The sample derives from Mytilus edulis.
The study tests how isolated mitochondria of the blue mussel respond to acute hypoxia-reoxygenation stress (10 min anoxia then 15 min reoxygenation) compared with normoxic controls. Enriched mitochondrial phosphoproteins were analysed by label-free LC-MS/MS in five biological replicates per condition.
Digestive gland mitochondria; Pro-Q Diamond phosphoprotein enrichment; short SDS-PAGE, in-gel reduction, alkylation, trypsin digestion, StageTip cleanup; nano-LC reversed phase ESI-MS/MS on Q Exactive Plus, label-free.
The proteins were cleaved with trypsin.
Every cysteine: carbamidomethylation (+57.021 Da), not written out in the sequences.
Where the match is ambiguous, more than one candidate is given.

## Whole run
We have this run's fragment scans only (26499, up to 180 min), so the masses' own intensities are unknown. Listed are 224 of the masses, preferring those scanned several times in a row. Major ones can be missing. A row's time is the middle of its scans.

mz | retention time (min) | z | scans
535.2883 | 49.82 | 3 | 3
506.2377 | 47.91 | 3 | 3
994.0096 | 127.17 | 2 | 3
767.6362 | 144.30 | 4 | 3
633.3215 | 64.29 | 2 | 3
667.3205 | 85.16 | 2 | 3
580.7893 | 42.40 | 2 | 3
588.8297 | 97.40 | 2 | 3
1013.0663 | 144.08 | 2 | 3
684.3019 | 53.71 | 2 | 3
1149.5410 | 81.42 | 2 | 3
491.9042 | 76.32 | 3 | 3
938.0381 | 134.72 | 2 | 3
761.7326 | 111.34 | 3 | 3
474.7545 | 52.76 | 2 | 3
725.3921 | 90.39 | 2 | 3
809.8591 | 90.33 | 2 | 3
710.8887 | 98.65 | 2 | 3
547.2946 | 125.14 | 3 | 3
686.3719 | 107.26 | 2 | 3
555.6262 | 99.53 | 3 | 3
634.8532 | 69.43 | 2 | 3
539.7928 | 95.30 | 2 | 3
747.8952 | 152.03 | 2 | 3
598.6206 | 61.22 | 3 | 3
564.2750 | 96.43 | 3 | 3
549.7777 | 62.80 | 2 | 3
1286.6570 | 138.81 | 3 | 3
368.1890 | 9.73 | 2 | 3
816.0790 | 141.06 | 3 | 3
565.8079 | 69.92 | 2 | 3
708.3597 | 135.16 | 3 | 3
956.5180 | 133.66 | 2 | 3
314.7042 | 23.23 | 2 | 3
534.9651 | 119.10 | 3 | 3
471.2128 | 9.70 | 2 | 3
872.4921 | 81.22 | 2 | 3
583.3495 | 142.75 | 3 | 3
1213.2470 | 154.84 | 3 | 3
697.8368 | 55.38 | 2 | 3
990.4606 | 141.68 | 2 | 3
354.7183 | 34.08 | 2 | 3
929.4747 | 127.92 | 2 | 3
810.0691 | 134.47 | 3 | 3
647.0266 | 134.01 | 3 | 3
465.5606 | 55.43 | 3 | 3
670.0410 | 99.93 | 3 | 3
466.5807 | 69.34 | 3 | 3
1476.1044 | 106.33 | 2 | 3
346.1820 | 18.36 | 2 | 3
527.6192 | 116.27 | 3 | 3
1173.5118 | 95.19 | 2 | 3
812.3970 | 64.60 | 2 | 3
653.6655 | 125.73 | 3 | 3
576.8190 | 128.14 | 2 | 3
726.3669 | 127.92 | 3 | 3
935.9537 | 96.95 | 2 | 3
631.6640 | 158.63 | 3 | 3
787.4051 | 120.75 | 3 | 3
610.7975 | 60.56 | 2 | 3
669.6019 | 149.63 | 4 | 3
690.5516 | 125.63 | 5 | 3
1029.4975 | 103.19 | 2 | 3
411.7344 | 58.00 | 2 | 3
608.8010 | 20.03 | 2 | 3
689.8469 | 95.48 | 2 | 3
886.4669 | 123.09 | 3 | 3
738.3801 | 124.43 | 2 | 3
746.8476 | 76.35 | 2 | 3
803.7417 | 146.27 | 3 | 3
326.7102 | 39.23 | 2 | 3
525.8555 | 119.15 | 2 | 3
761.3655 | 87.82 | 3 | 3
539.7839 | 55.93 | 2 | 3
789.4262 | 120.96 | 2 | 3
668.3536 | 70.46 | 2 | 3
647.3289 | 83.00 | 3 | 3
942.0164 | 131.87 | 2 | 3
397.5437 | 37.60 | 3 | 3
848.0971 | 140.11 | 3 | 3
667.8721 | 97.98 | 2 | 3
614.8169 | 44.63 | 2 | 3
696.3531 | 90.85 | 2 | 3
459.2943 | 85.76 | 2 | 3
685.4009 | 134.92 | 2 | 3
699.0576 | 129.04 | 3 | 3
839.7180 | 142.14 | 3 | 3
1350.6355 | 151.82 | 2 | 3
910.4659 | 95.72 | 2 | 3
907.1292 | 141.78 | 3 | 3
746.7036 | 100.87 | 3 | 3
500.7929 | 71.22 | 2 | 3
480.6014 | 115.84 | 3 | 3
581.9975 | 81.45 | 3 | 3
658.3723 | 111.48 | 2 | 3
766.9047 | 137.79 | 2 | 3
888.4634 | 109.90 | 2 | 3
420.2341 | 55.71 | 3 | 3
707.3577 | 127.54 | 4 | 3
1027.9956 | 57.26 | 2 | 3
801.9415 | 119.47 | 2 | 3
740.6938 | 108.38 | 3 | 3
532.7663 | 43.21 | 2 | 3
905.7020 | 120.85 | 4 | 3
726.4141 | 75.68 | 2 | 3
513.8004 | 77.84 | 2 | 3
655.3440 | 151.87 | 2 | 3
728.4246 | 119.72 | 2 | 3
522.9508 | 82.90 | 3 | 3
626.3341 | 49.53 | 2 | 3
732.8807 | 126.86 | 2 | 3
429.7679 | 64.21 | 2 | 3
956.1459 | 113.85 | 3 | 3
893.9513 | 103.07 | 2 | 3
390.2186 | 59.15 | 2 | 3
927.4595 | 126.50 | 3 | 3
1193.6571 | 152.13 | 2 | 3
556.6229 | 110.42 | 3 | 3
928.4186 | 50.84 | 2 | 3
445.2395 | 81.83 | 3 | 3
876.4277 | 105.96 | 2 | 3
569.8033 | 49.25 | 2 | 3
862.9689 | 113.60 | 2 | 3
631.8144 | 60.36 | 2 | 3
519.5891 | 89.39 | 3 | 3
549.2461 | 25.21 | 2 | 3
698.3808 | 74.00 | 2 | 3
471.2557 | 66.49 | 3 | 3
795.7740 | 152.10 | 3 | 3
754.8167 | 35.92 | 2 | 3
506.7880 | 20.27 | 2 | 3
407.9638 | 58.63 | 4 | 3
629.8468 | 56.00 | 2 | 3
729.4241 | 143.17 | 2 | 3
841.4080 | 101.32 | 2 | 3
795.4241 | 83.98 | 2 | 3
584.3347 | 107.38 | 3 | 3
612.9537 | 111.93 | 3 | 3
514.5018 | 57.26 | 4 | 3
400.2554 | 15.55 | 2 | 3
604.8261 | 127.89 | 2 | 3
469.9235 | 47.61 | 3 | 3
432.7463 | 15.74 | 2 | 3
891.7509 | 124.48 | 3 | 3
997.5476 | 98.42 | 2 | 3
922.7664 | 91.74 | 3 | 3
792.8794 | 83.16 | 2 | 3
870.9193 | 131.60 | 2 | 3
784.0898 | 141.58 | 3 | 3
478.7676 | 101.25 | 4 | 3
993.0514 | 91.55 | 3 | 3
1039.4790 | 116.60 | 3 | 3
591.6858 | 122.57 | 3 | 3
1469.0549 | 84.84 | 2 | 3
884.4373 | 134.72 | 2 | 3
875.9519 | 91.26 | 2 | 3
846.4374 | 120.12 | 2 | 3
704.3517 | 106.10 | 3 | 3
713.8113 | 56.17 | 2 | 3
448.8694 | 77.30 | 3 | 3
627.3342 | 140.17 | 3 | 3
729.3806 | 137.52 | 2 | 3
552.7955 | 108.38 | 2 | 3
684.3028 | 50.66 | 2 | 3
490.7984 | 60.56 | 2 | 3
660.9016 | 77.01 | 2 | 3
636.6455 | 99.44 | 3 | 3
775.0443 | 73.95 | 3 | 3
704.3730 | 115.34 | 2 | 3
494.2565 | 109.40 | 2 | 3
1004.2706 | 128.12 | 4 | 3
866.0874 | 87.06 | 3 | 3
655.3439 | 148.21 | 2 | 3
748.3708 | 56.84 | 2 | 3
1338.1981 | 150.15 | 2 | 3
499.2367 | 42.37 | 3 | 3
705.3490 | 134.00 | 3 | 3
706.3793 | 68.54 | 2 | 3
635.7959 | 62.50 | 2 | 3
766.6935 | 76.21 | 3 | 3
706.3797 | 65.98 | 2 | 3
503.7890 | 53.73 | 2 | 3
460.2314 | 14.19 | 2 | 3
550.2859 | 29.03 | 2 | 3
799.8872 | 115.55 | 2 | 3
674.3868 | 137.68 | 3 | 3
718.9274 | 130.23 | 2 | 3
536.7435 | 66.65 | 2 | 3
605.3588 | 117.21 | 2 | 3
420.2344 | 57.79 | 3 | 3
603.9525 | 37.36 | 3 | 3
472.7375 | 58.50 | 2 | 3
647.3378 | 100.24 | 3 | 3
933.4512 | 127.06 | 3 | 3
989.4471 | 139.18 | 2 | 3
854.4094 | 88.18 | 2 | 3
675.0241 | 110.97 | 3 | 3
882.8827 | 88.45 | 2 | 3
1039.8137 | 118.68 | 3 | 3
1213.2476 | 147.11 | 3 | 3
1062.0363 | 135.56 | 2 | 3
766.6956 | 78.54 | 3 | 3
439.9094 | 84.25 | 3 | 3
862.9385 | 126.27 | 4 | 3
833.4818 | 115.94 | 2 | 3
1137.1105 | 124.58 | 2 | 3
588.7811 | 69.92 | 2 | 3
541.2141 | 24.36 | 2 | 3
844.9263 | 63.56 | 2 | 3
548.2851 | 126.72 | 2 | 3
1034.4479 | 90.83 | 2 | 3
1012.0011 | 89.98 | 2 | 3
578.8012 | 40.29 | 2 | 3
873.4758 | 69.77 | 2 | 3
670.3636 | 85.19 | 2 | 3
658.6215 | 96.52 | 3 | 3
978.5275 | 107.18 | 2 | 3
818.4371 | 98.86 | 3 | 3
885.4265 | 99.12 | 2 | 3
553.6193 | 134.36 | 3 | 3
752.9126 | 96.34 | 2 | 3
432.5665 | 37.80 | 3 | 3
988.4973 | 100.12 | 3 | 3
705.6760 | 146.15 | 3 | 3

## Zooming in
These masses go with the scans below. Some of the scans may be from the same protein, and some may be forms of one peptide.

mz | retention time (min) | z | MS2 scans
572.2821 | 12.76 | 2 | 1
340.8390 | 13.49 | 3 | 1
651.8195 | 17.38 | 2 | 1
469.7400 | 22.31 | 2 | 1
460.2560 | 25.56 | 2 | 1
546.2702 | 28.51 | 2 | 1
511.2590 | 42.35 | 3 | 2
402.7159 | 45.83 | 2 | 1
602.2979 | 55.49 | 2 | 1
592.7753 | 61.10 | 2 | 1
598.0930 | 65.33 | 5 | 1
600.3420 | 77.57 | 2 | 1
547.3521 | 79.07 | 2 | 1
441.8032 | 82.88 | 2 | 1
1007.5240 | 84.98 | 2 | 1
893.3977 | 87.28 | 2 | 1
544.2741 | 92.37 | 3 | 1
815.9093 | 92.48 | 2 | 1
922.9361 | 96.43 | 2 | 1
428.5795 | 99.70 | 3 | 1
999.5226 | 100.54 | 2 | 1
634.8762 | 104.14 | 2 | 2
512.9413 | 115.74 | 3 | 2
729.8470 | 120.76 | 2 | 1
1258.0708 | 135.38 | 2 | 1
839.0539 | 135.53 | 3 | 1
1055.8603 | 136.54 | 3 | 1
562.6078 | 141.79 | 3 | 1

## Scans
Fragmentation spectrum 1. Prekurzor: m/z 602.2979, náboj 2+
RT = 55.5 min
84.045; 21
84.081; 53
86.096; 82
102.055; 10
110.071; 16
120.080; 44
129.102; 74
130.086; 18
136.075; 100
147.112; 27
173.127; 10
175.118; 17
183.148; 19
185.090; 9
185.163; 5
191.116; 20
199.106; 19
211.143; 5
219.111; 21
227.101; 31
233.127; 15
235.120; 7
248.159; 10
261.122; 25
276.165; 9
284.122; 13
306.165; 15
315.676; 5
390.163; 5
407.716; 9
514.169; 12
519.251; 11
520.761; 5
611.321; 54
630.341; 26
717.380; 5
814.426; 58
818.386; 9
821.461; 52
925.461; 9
Fragment assignments: 147.112: y1; 248.159: y2; 630.341: y6; 315.676: y6++; 717.380: y7; 814.426: y8; 407.716: y8++; 520.761: y10++; 261.122: b2; 390.163: b3; 129.102: y1-H2O; 130.086: y1-NH3; 925.461: y9-H2O; 233.127: a2; 284.122: internal PAD; 84.045: immonium E-H2O; 84.081: immonium K-NH3; 102.055: immonium E; 136.075: immonium Y
Peptide matches:
* YPEPSPADVTK (prob. 99%)
From: Inactive rhomboid protein 2 (MEDL_40396, A0A8S3T0R8)

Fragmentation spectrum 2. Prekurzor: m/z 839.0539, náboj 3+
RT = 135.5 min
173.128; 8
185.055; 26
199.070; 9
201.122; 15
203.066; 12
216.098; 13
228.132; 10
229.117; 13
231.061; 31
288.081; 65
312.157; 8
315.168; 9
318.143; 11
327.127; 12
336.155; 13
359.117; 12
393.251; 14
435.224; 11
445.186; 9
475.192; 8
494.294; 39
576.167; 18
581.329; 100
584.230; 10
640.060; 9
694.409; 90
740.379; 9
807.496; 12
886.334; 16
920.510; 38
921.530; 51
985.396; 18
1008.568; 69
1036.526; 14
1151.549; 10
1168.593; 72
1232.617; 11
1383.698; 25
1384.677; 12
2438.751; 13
Fragment assignments: 393.251: y3; 494.294: y4; 581.329: y5; 694.409: y6; 807.496: y7; 921.530: y8; 1008.568: y9; 1168.593: y10; 1383.698: y12; 231.061: b2; 288.081: b3; 359.117: b4; 576.167: b6; 886.334: b9-H2O; 985.396: b10-H2O; 203.066: a2; 173.128: internal TV-CO; 201.122: internal TV; 216.098: internal SQ; 228.132: internal VQ; 229.117: internal VE; 318.143: internal STF-H2O; 336.155: internal STF; 435.224: internal STFV; 445.186: internal GCVQ; 475.192: internal CSNL
Peptide matches:
* DDGAGCVQTVESQCSNLISTFVK (prob. 99%)
From: Inactive rhomboid protein 2 (MEDL_40396, A0A8S3T0R8)

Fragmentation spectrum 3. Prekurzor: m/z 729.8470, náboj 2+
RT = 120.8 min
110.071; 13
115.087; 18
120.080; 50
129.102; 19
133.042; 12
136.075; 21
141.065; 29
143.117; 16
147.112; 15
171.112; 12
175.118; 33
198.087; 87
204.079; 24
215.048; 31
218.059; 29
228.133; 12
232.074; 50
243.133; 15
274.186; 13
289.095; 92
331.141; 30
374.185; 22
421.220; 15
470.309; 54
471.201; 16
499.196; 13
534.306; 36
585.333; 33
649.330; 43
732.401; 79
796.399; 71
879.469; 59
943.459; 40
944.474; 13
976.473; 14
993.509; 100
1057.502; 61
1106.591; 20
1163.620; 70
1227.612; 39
Fragment assignments: 175.118: y1; 274.186: y2; 421.220: y3; 534.306: y4; 649.330: y5; 796.399: y6; 943.459: y7; 1057.502: y8; 1227.612: y10; 232.074: b2; 289.095: b3; 470.309: y4-CH4SO; 585.333: y5-CH4SO; 732.401: y6-CH4SO; 879.469: y7-CH4SO; 993.509: y8-CH4SO; 1106.591: y9-CH4SO; 1163.620: y10-CH4SO; 499.196: b5-NH3; 204.079: a2; 143.117: internal GL-CO; 171.112: internal GL; 218.059: internal CG; 228.133: internal LN; 331.141: internal CGL; 120.080: immonium F; 133.042: immonium C(cam)
Peptide matches:
* ACGLNFFDLM(+15.99)VR (prob. 99%)
From: Synaptic vesicle membrane protein VAT-1,Synaptic vesicle membrane protein VAT-1 homolog-like,Synaptic vesicle membrane protein VAT-1 homolog (MEDL_11557, A0A8S3QJV3)

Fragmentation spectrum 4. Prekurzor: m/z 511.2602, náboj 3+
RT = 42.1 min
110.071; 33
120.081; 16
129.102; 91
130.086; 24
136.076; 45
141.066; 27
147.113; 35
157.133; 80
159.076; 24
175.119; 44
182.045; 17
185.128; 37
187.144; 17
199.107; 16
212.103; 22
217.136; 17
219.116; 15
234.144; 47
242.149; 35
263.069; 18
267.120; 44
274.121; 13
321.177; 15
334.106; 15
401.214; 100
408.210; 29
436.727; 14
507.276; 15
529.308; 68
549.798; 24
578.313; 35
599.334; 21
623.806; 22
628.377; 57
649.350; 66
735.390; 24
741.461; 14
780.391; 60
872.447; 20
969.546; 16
Fragment assignments: 147.113: y1; 234.144: y2; 735.390: y7; 872.447: y8; 436.727: y8++; 623.806: y11++; 185.128: b2; 129.102: y1-H2O; 130.086: y1-NH3; 157.133: a2; 110.071: immonium H; 136.076: immonium Y
Peptide matches:
* ALTPNYHSEATISK (prob. 90%)
From: Copper transport protein (MEDL_20591, A0A8S3RHI6)
Likely co-fragmented peptide: ADM(+15.99)VENNLVKPER, charge 3, m/z 510.92; its peaks: 175.119: y1; 334.106: b3; 401.214: y3; 529.308: y4; 628.377: y5; 741.461: y6; 969.546: y8

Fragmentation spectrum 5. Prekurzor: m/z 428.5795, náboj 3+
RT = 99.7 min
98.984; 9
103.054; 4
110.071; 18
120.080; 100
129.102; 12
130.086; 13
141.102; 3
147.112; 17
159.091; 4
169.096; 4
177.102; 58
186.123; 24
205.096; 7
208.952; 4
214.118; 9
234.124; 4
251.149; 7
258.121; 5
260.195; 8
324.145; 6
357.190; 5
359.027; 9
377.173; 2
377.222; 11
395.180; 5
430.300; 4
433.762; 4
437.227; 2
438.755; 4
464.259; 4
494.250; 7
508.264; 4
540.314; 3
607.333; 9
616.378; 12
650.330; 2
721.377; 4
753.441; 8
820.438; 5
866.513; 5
Fragment assignments: 147.112: y1; 260.195: y2; 430.300: y4; 616.378: y5; 753.441: y6; 377.222: y6++; 866.513: y7; 433.762: y7++; 540.314: y9++; 205.096: b2; 129.102: y1-H2O; 130.086: y1-NH3; 650.330: b6-H2O; 177.102: a2; 186.123: internal NV-CO; 214.118: internal NV; 251.149: internal LH; 258.121: internal WA; 324.145: internal HW; 357.190: internal WAV; 395.180: internal HWA; 437.227: internal LHW; 464.259: internal NVLH; 494.250: internal HWAV; 508.264: internal LHWA; 110.071: immonium H; 120.080: immonium F; 159.091: immonium W
Peptide matches:
* GFNVLHWAVLK (prob. 99%)
From: Poly [ADP-ribose] polymerase (MEDL_43402, A0A8S3TGB5)

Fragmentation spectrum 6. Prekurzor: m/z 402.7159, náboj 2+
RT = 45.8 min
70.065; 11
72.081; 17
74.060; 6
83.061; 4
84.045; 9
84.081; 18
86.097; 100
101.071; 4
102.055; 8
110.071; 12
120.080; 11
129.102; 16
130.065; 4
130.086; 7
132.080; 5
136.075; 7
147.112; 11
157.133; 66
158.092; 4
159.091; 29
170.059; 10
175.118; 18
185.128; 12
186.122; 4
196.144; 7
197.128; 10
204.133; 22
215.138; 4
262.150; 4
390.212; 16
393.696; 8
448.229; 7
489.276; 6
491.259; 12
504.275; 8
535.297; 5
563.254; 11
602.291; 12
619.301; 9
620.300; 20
Fragment assignments: 147.112: y1; 204.133: y2; 390.212: y3; 491.259: y4; 620.300: y5; 185.128: b2; 129.102: y1-H2O; 130.086: y1-NH3; 186.122: y2-H2O; 602.291: y5-H2O; 157.133: a2; 74.060: immonium T; 84.045: immonium E-H2O; 84.081: immonium K-NH3; 86.097: immonium L/I; 102.055: immonium E; 159.091: immonium W
Peptide matches:
* ALETWGK (prob. 99%)
From: Poly [ADP-ribose] polymerase (MEDL_43402, A0A8S3TGB5)

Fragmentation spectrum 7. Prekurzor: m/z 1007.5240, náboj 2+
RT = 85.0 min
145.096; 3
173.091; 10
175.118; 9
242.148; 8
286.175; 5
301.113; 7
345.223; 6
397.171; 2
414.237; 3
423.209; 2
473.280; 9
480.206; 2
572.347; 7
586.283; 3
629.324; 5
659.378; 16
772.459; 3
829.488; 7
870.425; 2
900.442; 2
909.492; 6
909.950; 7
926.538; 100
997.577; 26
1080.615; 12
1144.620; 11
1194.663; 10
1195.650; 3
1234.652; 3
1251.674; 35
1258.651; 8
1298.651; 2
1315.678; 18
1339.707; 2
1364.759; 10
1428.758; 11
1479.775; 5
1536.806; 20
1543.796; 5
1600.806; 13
Fragment assignments: 175.118: y1; 345.223: y3; 473.280: y4; 572.347: y5; 659.378: y6; 772.459: y7; 829.488: y8; 926.538: y9; 997.577: y10; 1144.620: y11; 1258.651: y12; 1315.678: y13; 1428.758: y14; 1543.796: y15; 1600.806: y16; 173.091: b2; 286.175: b3; 414.237: b4; 586.283: b6; 870.425: b9; 1080.615: y11-CH4SO; 1251.674: y13-CH4SO; 1298.651: y13-NH3; 1364.759: y14-CH4SO; 1536.806: y16-CH4SO; 145.096: a2; 242.148: internal LQ; 301.113: internal QGD
Peptide matches:
* TALQGDLGNM(+15.99)APGLSVQAVR (prob. 99%)
From: ERLIN (MEDL_40611, A0A8S3T2U0)

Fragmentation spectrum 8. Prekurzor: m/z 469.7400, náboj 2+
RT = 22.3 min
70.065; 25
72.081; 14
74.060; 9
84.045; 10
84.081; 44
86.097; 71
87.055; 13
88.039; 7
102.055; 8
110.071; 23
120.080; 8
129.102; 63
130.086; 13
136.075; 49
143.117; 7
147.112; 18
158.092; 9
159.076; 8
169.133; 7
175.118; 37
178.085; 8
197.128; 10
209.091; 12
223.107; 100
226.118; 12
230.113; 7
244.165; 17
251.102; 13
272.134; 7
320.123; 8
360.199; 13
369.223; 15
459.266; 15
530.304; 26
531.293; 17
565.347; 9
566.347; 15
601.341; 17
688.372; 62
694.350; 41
Fragment assignments: 175.118: y1; 360.199: y3; 459.266: y4; 530.304: y5; 601.341: y6; 688.372: y7; 251.102: b2; 158.092: y1-NH3; 272.134: y2-NH3; 320.123: b3-H2O; 223.107: a2; 159.076: internal SA; 230.113: internal SAA; 72.081: immonium V; 87.055: immonium N; 136.075: immonium Y
Peptide matches:
* SYSAAVANR (prob. 99%)
From: MTMR3_4 (MEDL_44462, A0A8S3TDW6)

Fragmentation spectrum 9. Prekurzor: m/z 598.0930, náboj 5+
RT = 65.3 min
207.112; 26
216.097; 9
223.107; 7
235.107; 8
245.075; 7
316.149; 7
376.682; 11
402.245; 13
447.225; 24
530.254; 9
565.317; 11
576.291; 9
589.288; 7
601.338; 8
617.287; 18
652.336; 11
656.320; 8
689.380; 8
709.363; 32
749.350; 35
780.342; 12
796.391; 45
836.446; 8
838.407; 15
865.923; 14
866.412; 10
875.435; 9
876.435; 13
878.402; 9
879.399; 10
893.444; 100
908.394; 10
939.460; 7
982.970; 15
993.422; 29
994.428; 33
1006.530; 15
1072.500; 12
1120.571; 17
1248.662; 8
Fragment assignments: 402.245: y3; 652.336: y5; 709.363: y6; 796.391: y7; 893.444: y8; 447.225: y8++; 1006.530: y9; 1120.571: y10; 1248.662: y11; 865.923: y15++; 939.460: y16++; 982.970: y17++; 216.097: b2; 530.254: b5; 617.287: b6; 780.342: b7; 875.435: y8-H2O; 589.288: a6; 207.112: internal SF-CO; 235.107: internal SF; 876.435: y8-H2O iso1
Peptide matches:
* TNKADSYQISFSEEHKNLPSGSYQVR picked at isotope +1 (prob. 99%)
From: Translocon-associated protein subunit delta (MEDL_66178, A0A8S3VLV0)

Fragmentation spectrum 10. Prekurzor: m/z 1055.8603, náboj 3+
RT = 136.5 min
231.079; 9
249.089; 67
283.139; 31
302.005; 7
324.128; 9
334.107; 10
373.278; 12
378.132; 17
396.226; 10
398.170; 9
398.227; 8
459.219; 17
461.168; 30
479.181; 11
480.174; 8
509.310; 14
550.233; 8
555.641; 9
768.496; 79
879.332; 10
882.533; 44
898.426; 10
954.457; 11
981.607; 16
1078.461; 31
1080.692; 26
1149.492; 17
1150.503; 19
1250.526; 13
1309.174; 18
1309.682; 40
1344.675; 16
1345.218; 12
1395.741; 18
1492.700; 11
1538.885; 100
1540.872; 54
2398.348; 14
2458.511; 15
Fragment assignments: 373.278: y3; 768.496: y7; 882.533: y8; 981.607: y9; 1538.885: y14; 249.089: b2; 378.132: b3; 479.181: b4; 231.079: b2-H2O; 461.168: b4-H2O; 283.139: internal PGQ; 324.128: internal ADH; 398.170: internal YYA; 459.219: internal PFVD; 509.310: internal PGQIL
Peptide matches:
* M(+15.99)TETASGGNYYADHLPFVDVVNPGQILLK (prob. 90%)
From: Poly [ADP-ribose] polymerase (MEDL_43402, A0A8S3TGB5)

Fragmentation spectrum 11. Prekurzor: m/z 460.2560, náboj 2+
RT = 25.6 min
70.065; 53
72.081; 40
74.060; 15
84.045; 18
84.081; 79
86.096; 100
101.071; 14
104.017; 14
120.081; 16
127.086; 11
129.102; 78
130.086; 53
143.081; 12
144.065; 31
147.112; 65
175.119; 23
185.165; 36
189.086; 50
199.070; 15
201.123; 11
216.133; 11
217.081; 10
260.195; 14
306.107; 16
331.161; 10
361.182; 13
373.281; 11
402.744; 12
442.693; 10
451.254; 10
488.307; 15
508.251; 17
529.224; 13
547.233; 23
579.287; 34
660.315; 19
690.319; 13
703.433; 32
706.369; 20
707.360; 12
Fragment assignments: 147.112: y1; 260.195: y2; 373.281: y3; 488.307: y4; 703.433: y6; 402.744: y7++; 217.081: b2; 547.233: b5; 660.315: b6; 129.102: y1-H2O; 130.086: y1-NH3; 199.070: b2-H2O; 529.224: b5-H2O; 189.086: a2; 451.254: parent-H2O++; 216.133: internal SK; 331.161: internal SKD; 74.060: immonium T; 84.081: immonium K-NH3; 86.096: immonium L/I
Peptide matches:
* DTSKDILK (prob. 99%)
From: Poly [ADP-ribose] polymerase (MEDL_43402, A0A8S3TGB5)

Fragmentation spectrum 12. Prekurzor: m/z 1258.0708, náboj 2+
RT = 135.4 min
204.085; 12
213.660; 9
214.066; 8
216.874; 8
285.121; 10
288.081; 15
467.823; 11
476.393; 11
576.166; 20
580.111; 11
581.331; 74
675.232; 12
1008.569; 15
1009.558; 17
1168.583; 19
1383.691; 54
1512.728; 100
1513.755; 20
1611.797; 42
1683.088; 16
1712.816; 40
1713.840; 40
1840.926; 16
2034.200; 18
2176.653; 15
Same neutral mass as scan 2, in a different charge state and at about the same time. The peaks in common include scan 2's b3, b6, y5, y9, y10 and y12.
Fragment assignments: 581.331: y5; 1008.569: y9; 1168.583: y10; 1383.691: y12; 1512.728: y13; 1611.797: y14; 1840.926: y16; 288.081: b3; 576.166: b6; 675.232: b7
Peptide matches:
* DDGAGCVQTVESQCSNLISTFVK (prob. 90%)
From: Inactive rhomboid protein 2 (MEDL_40396, A0A8S3T0R8)

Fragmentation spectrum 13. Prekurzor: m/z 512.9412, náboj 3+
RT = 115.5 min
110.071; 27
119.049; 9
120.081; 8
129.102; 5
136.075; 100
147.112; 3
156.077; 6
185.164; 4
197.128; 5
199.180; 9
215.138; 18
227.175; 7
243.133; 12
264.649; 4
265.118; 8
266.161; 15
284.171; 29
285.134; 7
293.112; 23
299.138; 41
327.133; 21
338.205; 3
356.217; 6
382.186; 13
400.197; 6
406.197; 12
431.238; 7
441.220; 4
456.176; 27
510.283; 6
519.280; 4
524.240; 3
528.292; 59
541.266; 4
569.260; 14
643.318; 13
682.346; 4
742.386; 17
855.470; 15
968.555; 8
Fragment assignments: 147.112: y1; 284.171: y2; 431.238: y3; 528.292: y4; 264.649: y4++; 643.318: y5; 742.386: y6; 855.470: y7; 968.555: y8; 327.133: b2; 456.176: b3; 569.260: b4; 682.346: b5; 129.102: y1-H2O; 266.161: y2-H2O; 510.283: y4-H2O; 299.138: a2; 541.266: a4; 199.180: internal II-CO; 215.138: internal EI-CO; 227.175: internal II; 243.133: internal EI; 265.118: internal YE-CO; 285.134: internal FH; 293.112: internal YE; 338.205: internal EII-H2O; 356.217: internal EII; 382.186: internal PFH; 406.197: internal YEI; 519.280: internal YEII; 110.071: immonium H; 120.081: immonium F; 136.075: immonium Y
Peptide matches:
* YYEIILVDPFHK (prob. 99%)
From: Ribosomal protein L15 (MEDL_68609, A0A8S3VI04)

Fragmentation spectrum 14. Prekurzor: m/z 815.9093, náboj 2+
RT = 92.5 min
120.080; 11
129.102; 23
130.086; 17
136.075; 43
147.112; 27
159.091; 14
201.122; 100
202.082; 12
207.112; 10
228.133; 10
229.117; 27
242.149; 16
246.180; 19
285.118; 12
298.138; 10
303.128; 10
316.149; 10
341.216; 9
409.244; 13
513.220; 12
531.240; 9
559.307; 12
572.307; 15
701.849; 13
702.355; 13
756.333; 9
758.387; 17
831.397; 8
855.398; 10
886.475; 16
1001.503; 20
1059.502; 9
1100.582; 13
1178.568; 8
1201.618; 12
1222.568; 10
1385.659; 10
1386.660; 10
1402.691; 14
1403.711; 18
Fragment assignments: 147.112: y1; 246.180: y2; 409.244: y3; 572.307: y4; 758.387: y5; 886.475: y6; 1001.503: y7; 1100.582: y8; 1201.618: y9; 1402.691: y11; 701.849: y11++; 229.117: b2; 316.149: b3; 531.240: b5; 1059.502: b9; 1222.568: b10; 129.102: y1-H2O; 130.086: y1-NH3; 298.138: b3-H2O; 201.122: a2; 202.082: internal SN; 285.118: internal SNT-H2O; 303.128: internal SNT; 136.075: immonium Y; 159.091: immonium W; 702.355: y11++ iso1
Peptide matches:
* DISNTVDKWYYVK (prob. 99%)
From: Inorganic pyrophosphatase (MEDL_43869, A0A8S3TC42)

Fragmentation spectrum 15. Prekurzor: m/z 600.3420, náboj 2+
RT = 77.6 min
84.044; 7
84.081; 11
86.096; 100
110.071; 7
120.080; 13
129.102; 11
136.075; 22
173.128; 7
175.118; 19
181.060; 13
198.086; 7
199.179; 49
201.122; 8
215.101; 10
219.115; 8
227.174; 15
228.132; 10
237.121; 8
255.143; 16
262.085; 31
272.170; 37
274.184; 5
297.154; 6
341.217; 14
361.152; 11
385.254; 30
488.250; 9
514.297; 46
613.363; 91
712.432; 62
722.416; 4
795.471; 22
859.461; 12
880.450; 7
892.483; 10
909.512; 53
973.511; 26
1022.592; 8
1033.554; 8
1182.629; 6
Fragment assignments: 175.118: y1; 272.170: y2; 385.254: y3; 514.297: y4; 613.363: y5; 712.432: y6; 859.461: y7; 973.511: y8; 227.174: b2; 341.217: b3; 488.250: b4; 255.143: y2-NH3; 795.471: y7-CH4SO; 909.512: y8-CH4SO; 1022.592: y9-CH4SO; 199.179: a2; 228.132: internal LN; 262.085: internal NM(+15.99); 361.152: internal NM(+15.99)V; 84.044: immonium E-H2O; 86.096: immonium L/I
Peptide matches:
* ILNM(+15.99)VVEIPR (prob. 99%)
From: Inorganic pyrophosphatase (MEDL_43869, A0A8S3TC42)

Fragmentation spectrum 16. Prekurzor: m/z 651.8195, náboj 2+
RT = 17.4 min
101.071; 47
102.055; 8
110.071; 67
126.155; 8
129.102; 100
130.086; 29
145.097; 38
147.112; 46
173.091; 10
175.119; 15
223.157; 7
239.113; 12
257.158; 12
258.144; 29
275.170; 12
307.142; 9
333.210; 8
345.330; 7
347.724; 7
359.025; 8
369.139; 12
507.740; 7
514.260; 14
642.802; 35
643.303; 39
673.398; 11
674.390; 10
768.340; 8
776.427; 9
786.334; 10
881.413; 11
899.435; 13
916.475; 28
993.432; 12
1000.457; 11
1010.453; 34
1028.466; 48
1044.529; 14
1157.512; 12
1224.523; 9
Fragment assignments: 147.112: y1; 275.170: y2; 673.398: y5; 916.475: y7; 1044.529: y8; 786.334: b6; 899.435: b7; 1028.466: b8; 129.102: y1-H2O; 130.086: y1-NH3; 257.158: y2-H2O; 258.144: y2-NH3; 514.260: y8-NH3++; 369.139: b3-H2O; 768.340: b6-H2O; 881.413: b7-H2O; 1010.453: b8-H2O; 102.055: a1; 642.802: parent-H2O++; 643.303: parent-NH3++; 101.071: immonium Q
Peptide matches:
* EEQQDRLEQK (prob. 99%)
From: Clathrin light chain (MEDL_15531, A0A8S3QVS6)

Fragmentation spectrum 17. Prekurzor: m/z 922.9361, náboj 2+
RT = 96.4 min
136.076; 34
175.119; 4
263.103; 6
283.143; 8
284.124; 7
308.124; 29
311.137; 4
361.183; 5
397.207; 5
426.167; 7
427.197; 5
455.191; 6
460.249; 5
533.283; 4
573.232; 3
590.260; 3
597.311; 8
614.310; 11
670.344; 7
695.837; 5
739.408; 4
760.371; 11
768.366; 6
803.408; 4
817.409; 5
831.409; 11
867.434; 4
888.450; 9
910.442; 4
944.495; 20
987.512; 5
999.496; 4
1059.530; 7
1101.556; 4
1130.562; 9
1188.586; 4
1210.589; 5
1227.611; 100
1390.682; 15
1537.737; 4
Fragment assignments: 175.119: y1; 361.183: y3; 460.249: y4; 597.311: y5; 760.371: y6; 831.409: y7; 944.495: y8; 1059.530: y9; 1130.562: y10; 1227.611: y11; 614.310: y11++; 1390.682: y12; 695.837: y12++; 1537.737: y13; 308.124: b3; 455.191: b4; 1210.589: y11-NH3; 427.197: a4; 283.143: internal YF-CO; 284.124: internal PAD; 311.137: internal YF; 397.207: internal PADL; 136.076: immonium Y
Peptide matches:
* SGYFYPADLAYHVGER (prob. 99%)
From: EF-hand domain-containing protein (MEDL_43523, A0A8S3TB68)

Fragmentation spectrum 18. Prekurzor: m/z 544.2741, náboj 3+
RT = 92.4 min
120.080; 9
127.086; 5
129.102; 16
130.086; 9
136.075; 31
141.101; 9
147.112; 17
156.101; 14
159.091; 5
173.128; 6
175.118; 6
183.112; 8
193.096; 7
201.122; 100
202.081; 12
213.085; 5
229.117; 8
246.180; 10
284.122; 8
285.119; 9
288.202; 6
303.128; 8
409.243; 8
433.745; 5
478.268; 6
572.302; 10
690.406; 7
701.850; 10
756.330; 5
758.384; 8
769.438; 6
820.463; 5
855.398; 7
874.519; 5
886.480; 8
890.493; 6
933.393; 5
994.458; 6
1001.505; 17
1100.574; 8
Same neutral mass as scan 14, in a different charge state and at about the same time. Recurring here: scan 14's y2, y3, y4, y5, y6, y7, y8 and y11++.
Fragment assignments: 147.112: y1; 246.180: y2; 409.243: y3; 572.302: y4; 758.384: y5; 886.480: y6; 1001.505: y7; 1100.574: y8; 701.850: y11++; 229.117: b2; 129.102: y1-H2O; 130.086: y1-NH3; 201.122: a2; 202.081: internal SN; 285.119: internal SNT-H2O; 303.128: internal SNT; 136.075: immonium Y; 159.091: immonium W
Peptide matches:
* DISNTVDKWYYVK (prob. 99%)
From: Inorganic pyrophosphatase (MEDL_43869, A0A8S3TC42)

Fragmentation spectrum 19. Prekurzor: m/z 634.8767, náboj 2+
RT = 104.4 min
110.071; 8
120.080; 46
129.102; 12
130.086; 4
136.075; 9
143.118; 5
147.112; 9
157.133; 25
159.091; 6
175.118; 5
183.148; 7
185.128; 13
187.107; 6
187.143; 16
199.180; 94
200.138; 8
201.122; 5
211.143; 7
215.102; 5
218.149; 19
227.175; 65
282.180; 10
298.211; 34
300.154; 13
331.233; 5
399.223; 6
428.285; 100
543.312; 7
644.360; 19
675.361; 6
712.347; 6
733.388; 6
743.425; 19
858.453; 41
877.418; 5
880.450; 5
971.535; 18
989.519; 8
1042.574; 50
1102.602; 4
Fragment assignments: 147.112: y1; 218.149: y2; 331.233: y3; 428.285: y4; 543.312: y5; 644.360: y6; 743.425: y7; 858.453: y8; 971.535: y9; 1042.574: y10; 227.175: b2; 298.211: b3; 129.102: y1-H2O; 130.086: y1-NH3; 200.138: y2-H2O; 201.122: y2-NH3; 199.180: a2; 157.133: internal IA-CO; 183.148: internal PL-CO; 185.128: internal IA; 187.107: internal DV-CO; 211.143: internal PL; 215.102: internal DV; 282.180: internal PLA; 300.154: internal AID; 399.223: internal AIDV
Peptide matches:
* IIAIDVTDPLAK (prob. 99%)
From: Inorganic pyrophosphatase (MEDL_43869, A0A8S3TC42)

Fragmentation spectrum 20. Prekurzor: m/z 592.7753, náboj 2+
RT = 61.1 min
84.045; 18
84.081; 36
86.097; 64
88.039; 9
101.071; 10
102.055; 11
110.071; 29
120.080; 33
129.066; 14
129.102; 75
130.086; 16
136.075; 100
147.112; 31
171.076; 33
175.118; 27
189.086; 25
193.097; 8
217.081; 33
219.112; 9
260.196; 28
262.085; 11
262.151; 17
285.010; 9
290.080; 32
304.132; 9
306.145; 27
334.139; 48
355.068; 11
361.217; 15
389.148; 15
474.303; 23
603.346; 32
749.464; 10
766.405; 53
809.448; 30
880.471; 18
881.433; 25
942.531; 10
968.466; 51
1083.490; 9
Fragment assignments: 175.118: y1; 262.151: y2; 361.217: y3; 474.303: y4; 603.346: y5; 766.405: y6; 881.433: y7; 968.466: y8; 1083.490: y9; 217.081: b2; 189.086: a2; 84.045: immonium E-H2O; 86.097: immonium L/I; 88.039: immonium D; 102.055: immonium E; 136.075: immonium Y
Peptide matches:
* TN(+0.98)SDYELVSR (prob. 99%)
From: Sodium-dependent proline transporter,Sodium- and chloride-dependent neutral and basic amino acid transporter B(0+),Sodium- and chloride-dependent glycine transporter 2 (MEDL_45604, A0A8S3TTL9)

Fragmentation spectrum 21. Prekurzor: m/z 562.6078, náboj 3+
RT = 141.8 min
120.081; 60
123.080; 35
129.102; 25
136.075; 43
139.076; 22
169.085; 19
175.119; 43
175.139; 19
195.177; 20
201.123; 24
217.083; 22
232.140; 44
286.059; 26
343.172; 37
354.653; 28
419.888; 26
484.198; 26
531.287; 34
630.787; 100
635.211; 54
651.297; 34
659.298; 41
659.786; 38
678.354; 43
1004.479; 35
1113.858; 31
Fragment assignments: -
Peptide matches: unknown

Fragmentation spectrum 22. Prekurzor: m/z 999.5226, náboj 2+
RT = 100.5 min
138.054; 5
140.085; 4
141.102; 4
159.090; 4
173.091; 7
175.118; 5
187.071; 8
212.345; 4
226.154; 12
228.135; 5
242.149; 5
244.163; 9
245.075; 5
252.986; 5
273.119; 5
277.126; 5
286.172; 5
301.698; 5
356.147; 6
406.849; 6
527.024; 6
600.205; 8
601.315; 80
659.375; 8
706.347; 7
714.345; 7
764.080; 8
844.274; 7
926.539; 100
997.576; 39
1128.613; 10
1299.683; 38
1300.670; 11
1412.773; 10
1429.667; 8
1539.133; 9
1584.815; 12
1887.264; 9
Relative to scan 7, this peptide measures about 16.00 Da lighter. The peaks in common include that scan's b2, b3, y1, y6, y9 and y10. Shifted by that mass: that scan's y11 to 1128.613, y13 to 1299.683, y14 to 1412.773, y16 to 1584.815.
Fragment assignments: 175.118: y1; 659.375: y6; 926.539: y9; 997.576: y10; 1128.613: y11; 1299.683: y13; 1412.773: y14; 1584.815: y16; 173.091: b2; 286.172: b3; 228.135: internal VQ; 242.149: internal LQ
Peptide matches:
* TALQGDLGNMAPGLSVQAVR (prob. 99%)
From: ERLIN (MEDL_40611, A0A8S3T2U0)

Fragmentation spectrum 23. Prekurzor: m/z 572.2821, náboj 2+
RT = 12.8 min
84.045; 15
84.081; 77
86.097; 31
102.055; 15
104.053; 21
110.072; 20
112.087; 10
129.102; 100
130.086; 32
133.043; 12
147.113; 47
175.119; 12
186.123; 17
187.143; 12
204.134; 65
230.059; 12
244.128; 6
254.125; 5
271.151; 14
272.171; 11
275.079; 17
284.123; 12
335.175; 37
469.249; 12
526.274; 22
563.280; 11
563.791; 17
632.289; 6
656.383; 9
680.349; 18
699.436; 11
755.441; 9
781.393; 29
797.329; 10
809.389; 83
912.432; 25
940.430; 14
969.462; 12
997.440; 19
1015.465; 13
Fragment assignments: 147.113: y1; 204.134: y2; 335.175: y3; 271.151: b2; 469.249: b4; 526.274: b5; 680.349: b7; 809.389: b8; 940.430: b9; 997.440: b10; 129.102: y1-H2O; 130.086: y1-NH3; 186.123: y2-H2O; 254.125: b2-NH3; 781.393: a8; 912.432: a9; 969.462: a10; 563.280: parent-H2O++; 284.123: internal PGE; 84.045: immonium E-H2O; 84.081: immonium K-NH3; 102.055: immonium E; 104.053: immonium M; 112.087: immonium R-NH3
Peptide matches:
* RNPTGPGEMGK (prob. 99%)
From: GALNT (MEDL_31528, A0A8S3S805)

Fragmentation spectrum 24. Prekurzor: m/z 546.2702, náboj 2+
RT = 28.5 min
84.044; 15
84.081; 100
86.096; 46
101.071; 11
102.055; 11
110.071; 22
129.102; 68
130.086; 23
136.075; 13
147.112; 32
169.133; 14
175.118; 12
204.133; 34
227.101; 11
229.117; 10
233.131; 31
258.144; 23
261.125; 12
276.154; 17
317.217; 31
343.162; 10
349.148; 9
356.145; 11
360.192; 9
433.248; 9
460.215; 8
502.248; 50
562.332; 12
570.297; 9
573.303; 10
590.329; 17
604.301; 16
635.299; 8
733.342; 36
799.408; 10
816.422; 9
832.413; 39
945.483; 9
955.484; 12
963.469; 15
Fragment assignments: -
Peptide matches: not identified

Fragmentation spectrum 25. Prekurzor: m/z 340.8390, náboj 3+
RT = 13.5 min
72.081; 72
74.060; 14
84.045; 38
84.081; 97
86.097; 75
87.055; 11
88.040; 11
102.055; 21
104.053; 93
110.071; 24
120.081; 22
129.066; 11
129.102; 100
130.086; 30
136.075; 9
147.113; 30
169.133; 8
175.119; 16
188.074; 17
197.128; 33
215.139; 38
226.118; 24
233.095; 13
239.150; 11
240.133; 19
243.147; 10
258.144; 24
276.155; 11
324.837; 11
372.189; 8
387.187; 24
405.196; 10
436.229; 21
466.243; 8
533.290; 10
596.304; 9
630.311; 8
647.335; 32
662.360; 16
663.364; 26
Fragment assignments: 147.113: y1; 74.060: y1++; 276.155: y2; 405.196: y3; 533.290: y4; 647.335: y5; 129.102: y1-H2O; 130.086: y1-NH3; 258.144: y2-H2O; 387.187: y3-H2O; 630.311: y5-NH3; 436.229: y7-H2O++; 233.095: a2; 372.189: internal NKE; 84.045: immonium E-H2O; 84.081: immonium K-NH3; 86.097: immonium L/I; 87.055: immonium N; 102.055: immonium E; 104.053: immonium M
Peptide matches:
* MEINKEEK (prob. 99%)
From: Inorganic pyrophosphatase (MEDL_43869, A0A8S3TC42)

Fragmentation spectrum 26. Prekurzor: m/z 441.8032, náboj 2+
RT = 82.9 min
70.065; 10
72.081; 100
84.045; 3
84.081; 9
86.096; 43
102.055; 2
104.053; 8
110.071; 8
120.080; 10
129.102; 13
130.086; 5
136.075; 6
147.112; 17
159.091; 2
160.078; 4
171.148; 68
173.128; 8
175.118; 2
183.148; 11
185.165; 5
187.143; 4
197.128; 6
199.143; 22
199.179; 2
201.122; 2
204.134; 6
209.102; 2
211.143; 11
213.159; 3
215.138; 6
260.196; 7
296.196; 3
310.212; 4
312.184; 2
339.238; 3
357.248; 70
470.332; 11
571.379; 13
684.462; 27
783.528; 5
Fragment assignments: 147.112: y1; 260.196: y2; 357.248: y3; 470.332: y4; 571.379: y5; 684.462: y6; 783.528: y7; 199.143: b2; 129.102: y1-H2O; 130.086: y1-NH3; 339.238: y3-H2O; 171.148: a2; 183.148: internal LP-CO; 185.165: internal VI-CO; 187.143: internal IT-CO; 197.128: internal IT-H2O; 211.143: internal LP; 213.159: internal VI; 215.138: internal IT; 70.065: immonium P; 72.081: immonium V; 84.081: immonium K-NH3; 86.096: immonium L/I
Peptide matches:
* VVITLPLK (prob. 99%)
From: Poly [ADP-ribose] polymerase (MEDL_43402, A0A8S3TGB5)

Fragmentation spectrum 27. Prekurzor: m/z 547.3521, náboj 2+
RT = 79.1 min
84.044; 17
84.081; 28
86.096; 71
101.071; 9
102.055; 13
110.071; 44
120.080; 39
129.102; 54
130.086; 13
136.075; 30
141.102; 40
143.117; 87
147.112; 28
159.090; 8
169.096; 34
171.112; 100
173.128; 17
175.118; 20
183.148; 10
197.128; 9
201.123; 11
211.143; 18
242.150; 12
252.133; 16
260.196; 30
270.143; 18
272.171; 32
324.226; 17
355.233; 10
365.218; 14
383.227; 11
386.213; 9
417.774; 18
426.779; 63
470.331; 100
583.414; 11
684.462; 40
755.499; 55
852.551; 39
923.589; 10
Fragment assignments: 147.112: y1; 260.196: y2; 470.331: y4; 583.414: y5; 684.462: y6; 755.499: y7; 852.551: y8; 426.779: y8++; 923.589: y9; 171.112: b2; 242.150: b3; 129.102: y1-H2O; 130.086: y1-NH3; 417.774: y8-H2O++; 143.117: a2; 141.102: internal AP-CO; 169.096: internal AP; 183.148: internal IP-CO; 211.143: internal IP; 252.133: internal PAT-H2O; 270.143: internal PAT; 324.226: internal IPI; 383.227: internal PATI; 84.081: immonium K-NH3; 86.096: immonium L/I
Peptide matches:
* AVAPATIPILK (prob. 99%)
From: Mitochondria-eating protein C-terminal domain-containing protein (MEDL_26482, A0A8S3RVA8)

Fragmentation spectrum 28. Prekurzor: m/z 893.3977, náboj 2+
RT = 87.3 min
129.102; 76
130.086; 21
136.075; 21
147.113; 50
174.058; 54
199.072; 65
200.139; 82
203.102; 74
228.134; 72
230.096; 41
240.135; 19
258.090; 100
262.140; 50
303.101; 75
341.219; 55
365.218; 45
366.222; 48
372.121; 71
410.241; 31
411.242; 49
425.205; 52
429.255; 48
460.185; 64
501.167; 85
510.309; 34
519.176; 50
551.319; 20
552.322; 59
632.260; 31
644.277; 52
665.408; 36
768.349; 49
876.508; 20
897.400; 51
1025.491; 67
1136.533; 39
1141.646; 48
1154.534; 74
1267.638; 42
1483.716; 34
Fragment assignments: 147.113: y1; 262.140: y2; 425.205: y3; 768.349: y6; 897.400: y7; 1025.491: y8; 1154.534: y9; 174.058: b1; 303.101: b2; 519.176: b4; 632.260: b5; 129.102: y1-H2O; 130.086: y1-NH3; 1136.533: y9-H2O; 372.121: b3-H2O; 501.167: b4-H2O; 136.075: immonium Y
Peptide matches:
* (+42.01)-MESEIEKESQQYDK (prob. 99%)
From: protein-tyrosine-phosphatase (MEDL_45482, A0A8S3TGL1)

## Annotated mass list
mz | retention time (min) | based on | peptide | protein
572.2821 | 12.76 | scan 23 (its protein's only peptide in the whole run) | RNPTGPGEMGK | GALNT (A0A8S3S805) (rests on one peptide)
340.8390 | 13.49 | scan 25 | MEINKEEK | Inorganic pyrophosphatase (A0A8S3TC42)
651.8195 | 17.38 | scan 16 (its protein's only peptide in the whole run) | EEQQDRLEQK | Clathrin light chain (A0A8S3QVS6) (rests on one peptide)
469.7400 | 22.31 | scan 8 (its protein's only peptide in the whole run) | SYSAAVANR | MTMR3_4 (A0A8S3TDW6) (rests on one peptide)
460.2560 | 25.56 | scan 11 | DTSKDILK | Poly [ADP-ribose] polymerase (A0A8S3TGB5)
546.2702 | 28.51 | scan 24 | not assigned | -
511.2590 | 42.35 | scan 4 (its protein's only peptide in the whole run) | ALTPNYHSEATISK | Copper transport protein (A0A8S3RHI6) (rests on one peptide)
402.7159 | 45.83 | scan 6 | ALETWGK | Poly [ADP-ribose] polymerase (A0A8S3TGB5)
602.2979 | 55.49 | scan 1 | YPEPSPADVTK | Inactive rhomboid protein 2 (A0A8S3T0R8)
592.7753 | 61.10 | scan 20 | TN(+0.98)SDYELVSR | Sodium-dependent proline transporter,Sodium- and chloride-dependent neutral and basic amino acid transporter B(0+),Sodium- and chloride-dependent glycine transporter 2 (A0A8S3TTL9)
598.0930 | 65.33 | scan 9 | TNKADSYQISFSEEHKNLPSGSYQVR picked at isotope +1 | Translocon-associated protein subunit delta (A0A8S3VLV0)
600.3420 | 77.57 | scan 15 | ILNM(+15.99)VVEIPR | Inorganic pyrophosphatase (A0A8S3TC42)
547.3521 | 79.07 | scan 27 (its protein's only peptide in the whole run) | AVAPATIPILK | Mitochondria-eating protein C-terminal domain-containing protein (A0A8S3RVA8) (rests on one peptide)
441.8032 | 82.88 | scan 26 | VVITLPLK | Poly [ADP-ribose] polymerase (A0A8S3TGB5)
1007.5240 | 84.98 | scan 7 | TALQGDLGNM(+15.99)APGLSVQAVR | ERLIN (A0A8S3T2U0)
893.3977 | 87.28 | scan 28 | (+42.01)-MESEIEKESQQYDK | protein-tyrosine-phosphatase (A0A8S3TGL1)
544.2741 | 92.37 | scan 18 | DISNTVDKWYYVK | Inorganic pyrophosphatase (A0A8S3TC42)
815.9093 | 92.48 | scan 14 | DISNTVDKWYYVK | Inorganic pyrophosphatase (A0A8S3TC42)
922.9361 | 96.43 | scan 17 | SGYFYPADLAYHVGER | EF-hand domain-containing protein (A0A8S3TB68)
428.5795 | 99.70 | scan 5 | GFNVLHWAVLK | Poly [ADP-ribose] polymerase (A0A8S3TGB5)
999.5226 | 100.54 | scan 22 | TALQGDLGNMAPGLSVQAVR | ERLIN (A0A8S3T2U0)
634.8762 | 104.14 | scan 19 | IIAIDVTDPLAK | Inorganic pyrophosphatase (A0A8S3TC42)
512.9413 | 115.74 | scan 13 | YYEIILVDPFHK | Ribosomal protein L15 (A0A8S3VI04)
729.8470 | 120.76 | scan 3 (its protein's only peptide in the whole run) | ACGLNFFDLM(+15.99)VR | Synaptic vesicle membrane protein VAT-1,Synaptic vesicle membrane protein VAT-1 homolog-like,Synaptic vesicle membrane protein VAT-1 homolog (A0A8S3QJV3) (rests on one peptide)
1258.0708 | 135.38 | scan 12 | DDGAGCVQTVESQCSNLISTFVK | Inactive rhomboid protein 2 (A0A8S3T0R8)
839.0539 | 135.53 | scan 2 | DDGAGCVQTVESQCSNLISTFVK | Inactive rhomboid protein 2 (A0A8S3T0R8)
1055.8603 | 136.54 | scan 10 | M(+15.99)TETASGGNYYADHLPFVDVVNPGQILLK | Poly [ADP-ribose] polymerase (A0A8S3TGB5)
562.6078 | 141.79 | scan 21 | not assigned | -

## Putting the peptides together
- Scans 1, 2 and 12: 2 peptides of Inactive rhomboid protein 2 (MEDL_40396, A0A8S3T0R8). These scans cover residues 98-108 and 358-380 of its 728 residues.
- Scans 5, 6, 10, 11 and 26: 5 peptides of Poly [ADP-ribose] polymerase (MEDL_43402, A0A8S3TGB5). These scans cover residues 203-209, 245-273, 278-285, 1349-1356 and 1373-1383 of its 1746 residues.
- Scans 14, 15, 18, 19 and 25: 4 peptides of Inorganic pyrophosphatase (MEDL_43869, A0A8S3TC42). These scans cover residues 60-69, 75-82, 173-184 and 291-303 of its 304 residues.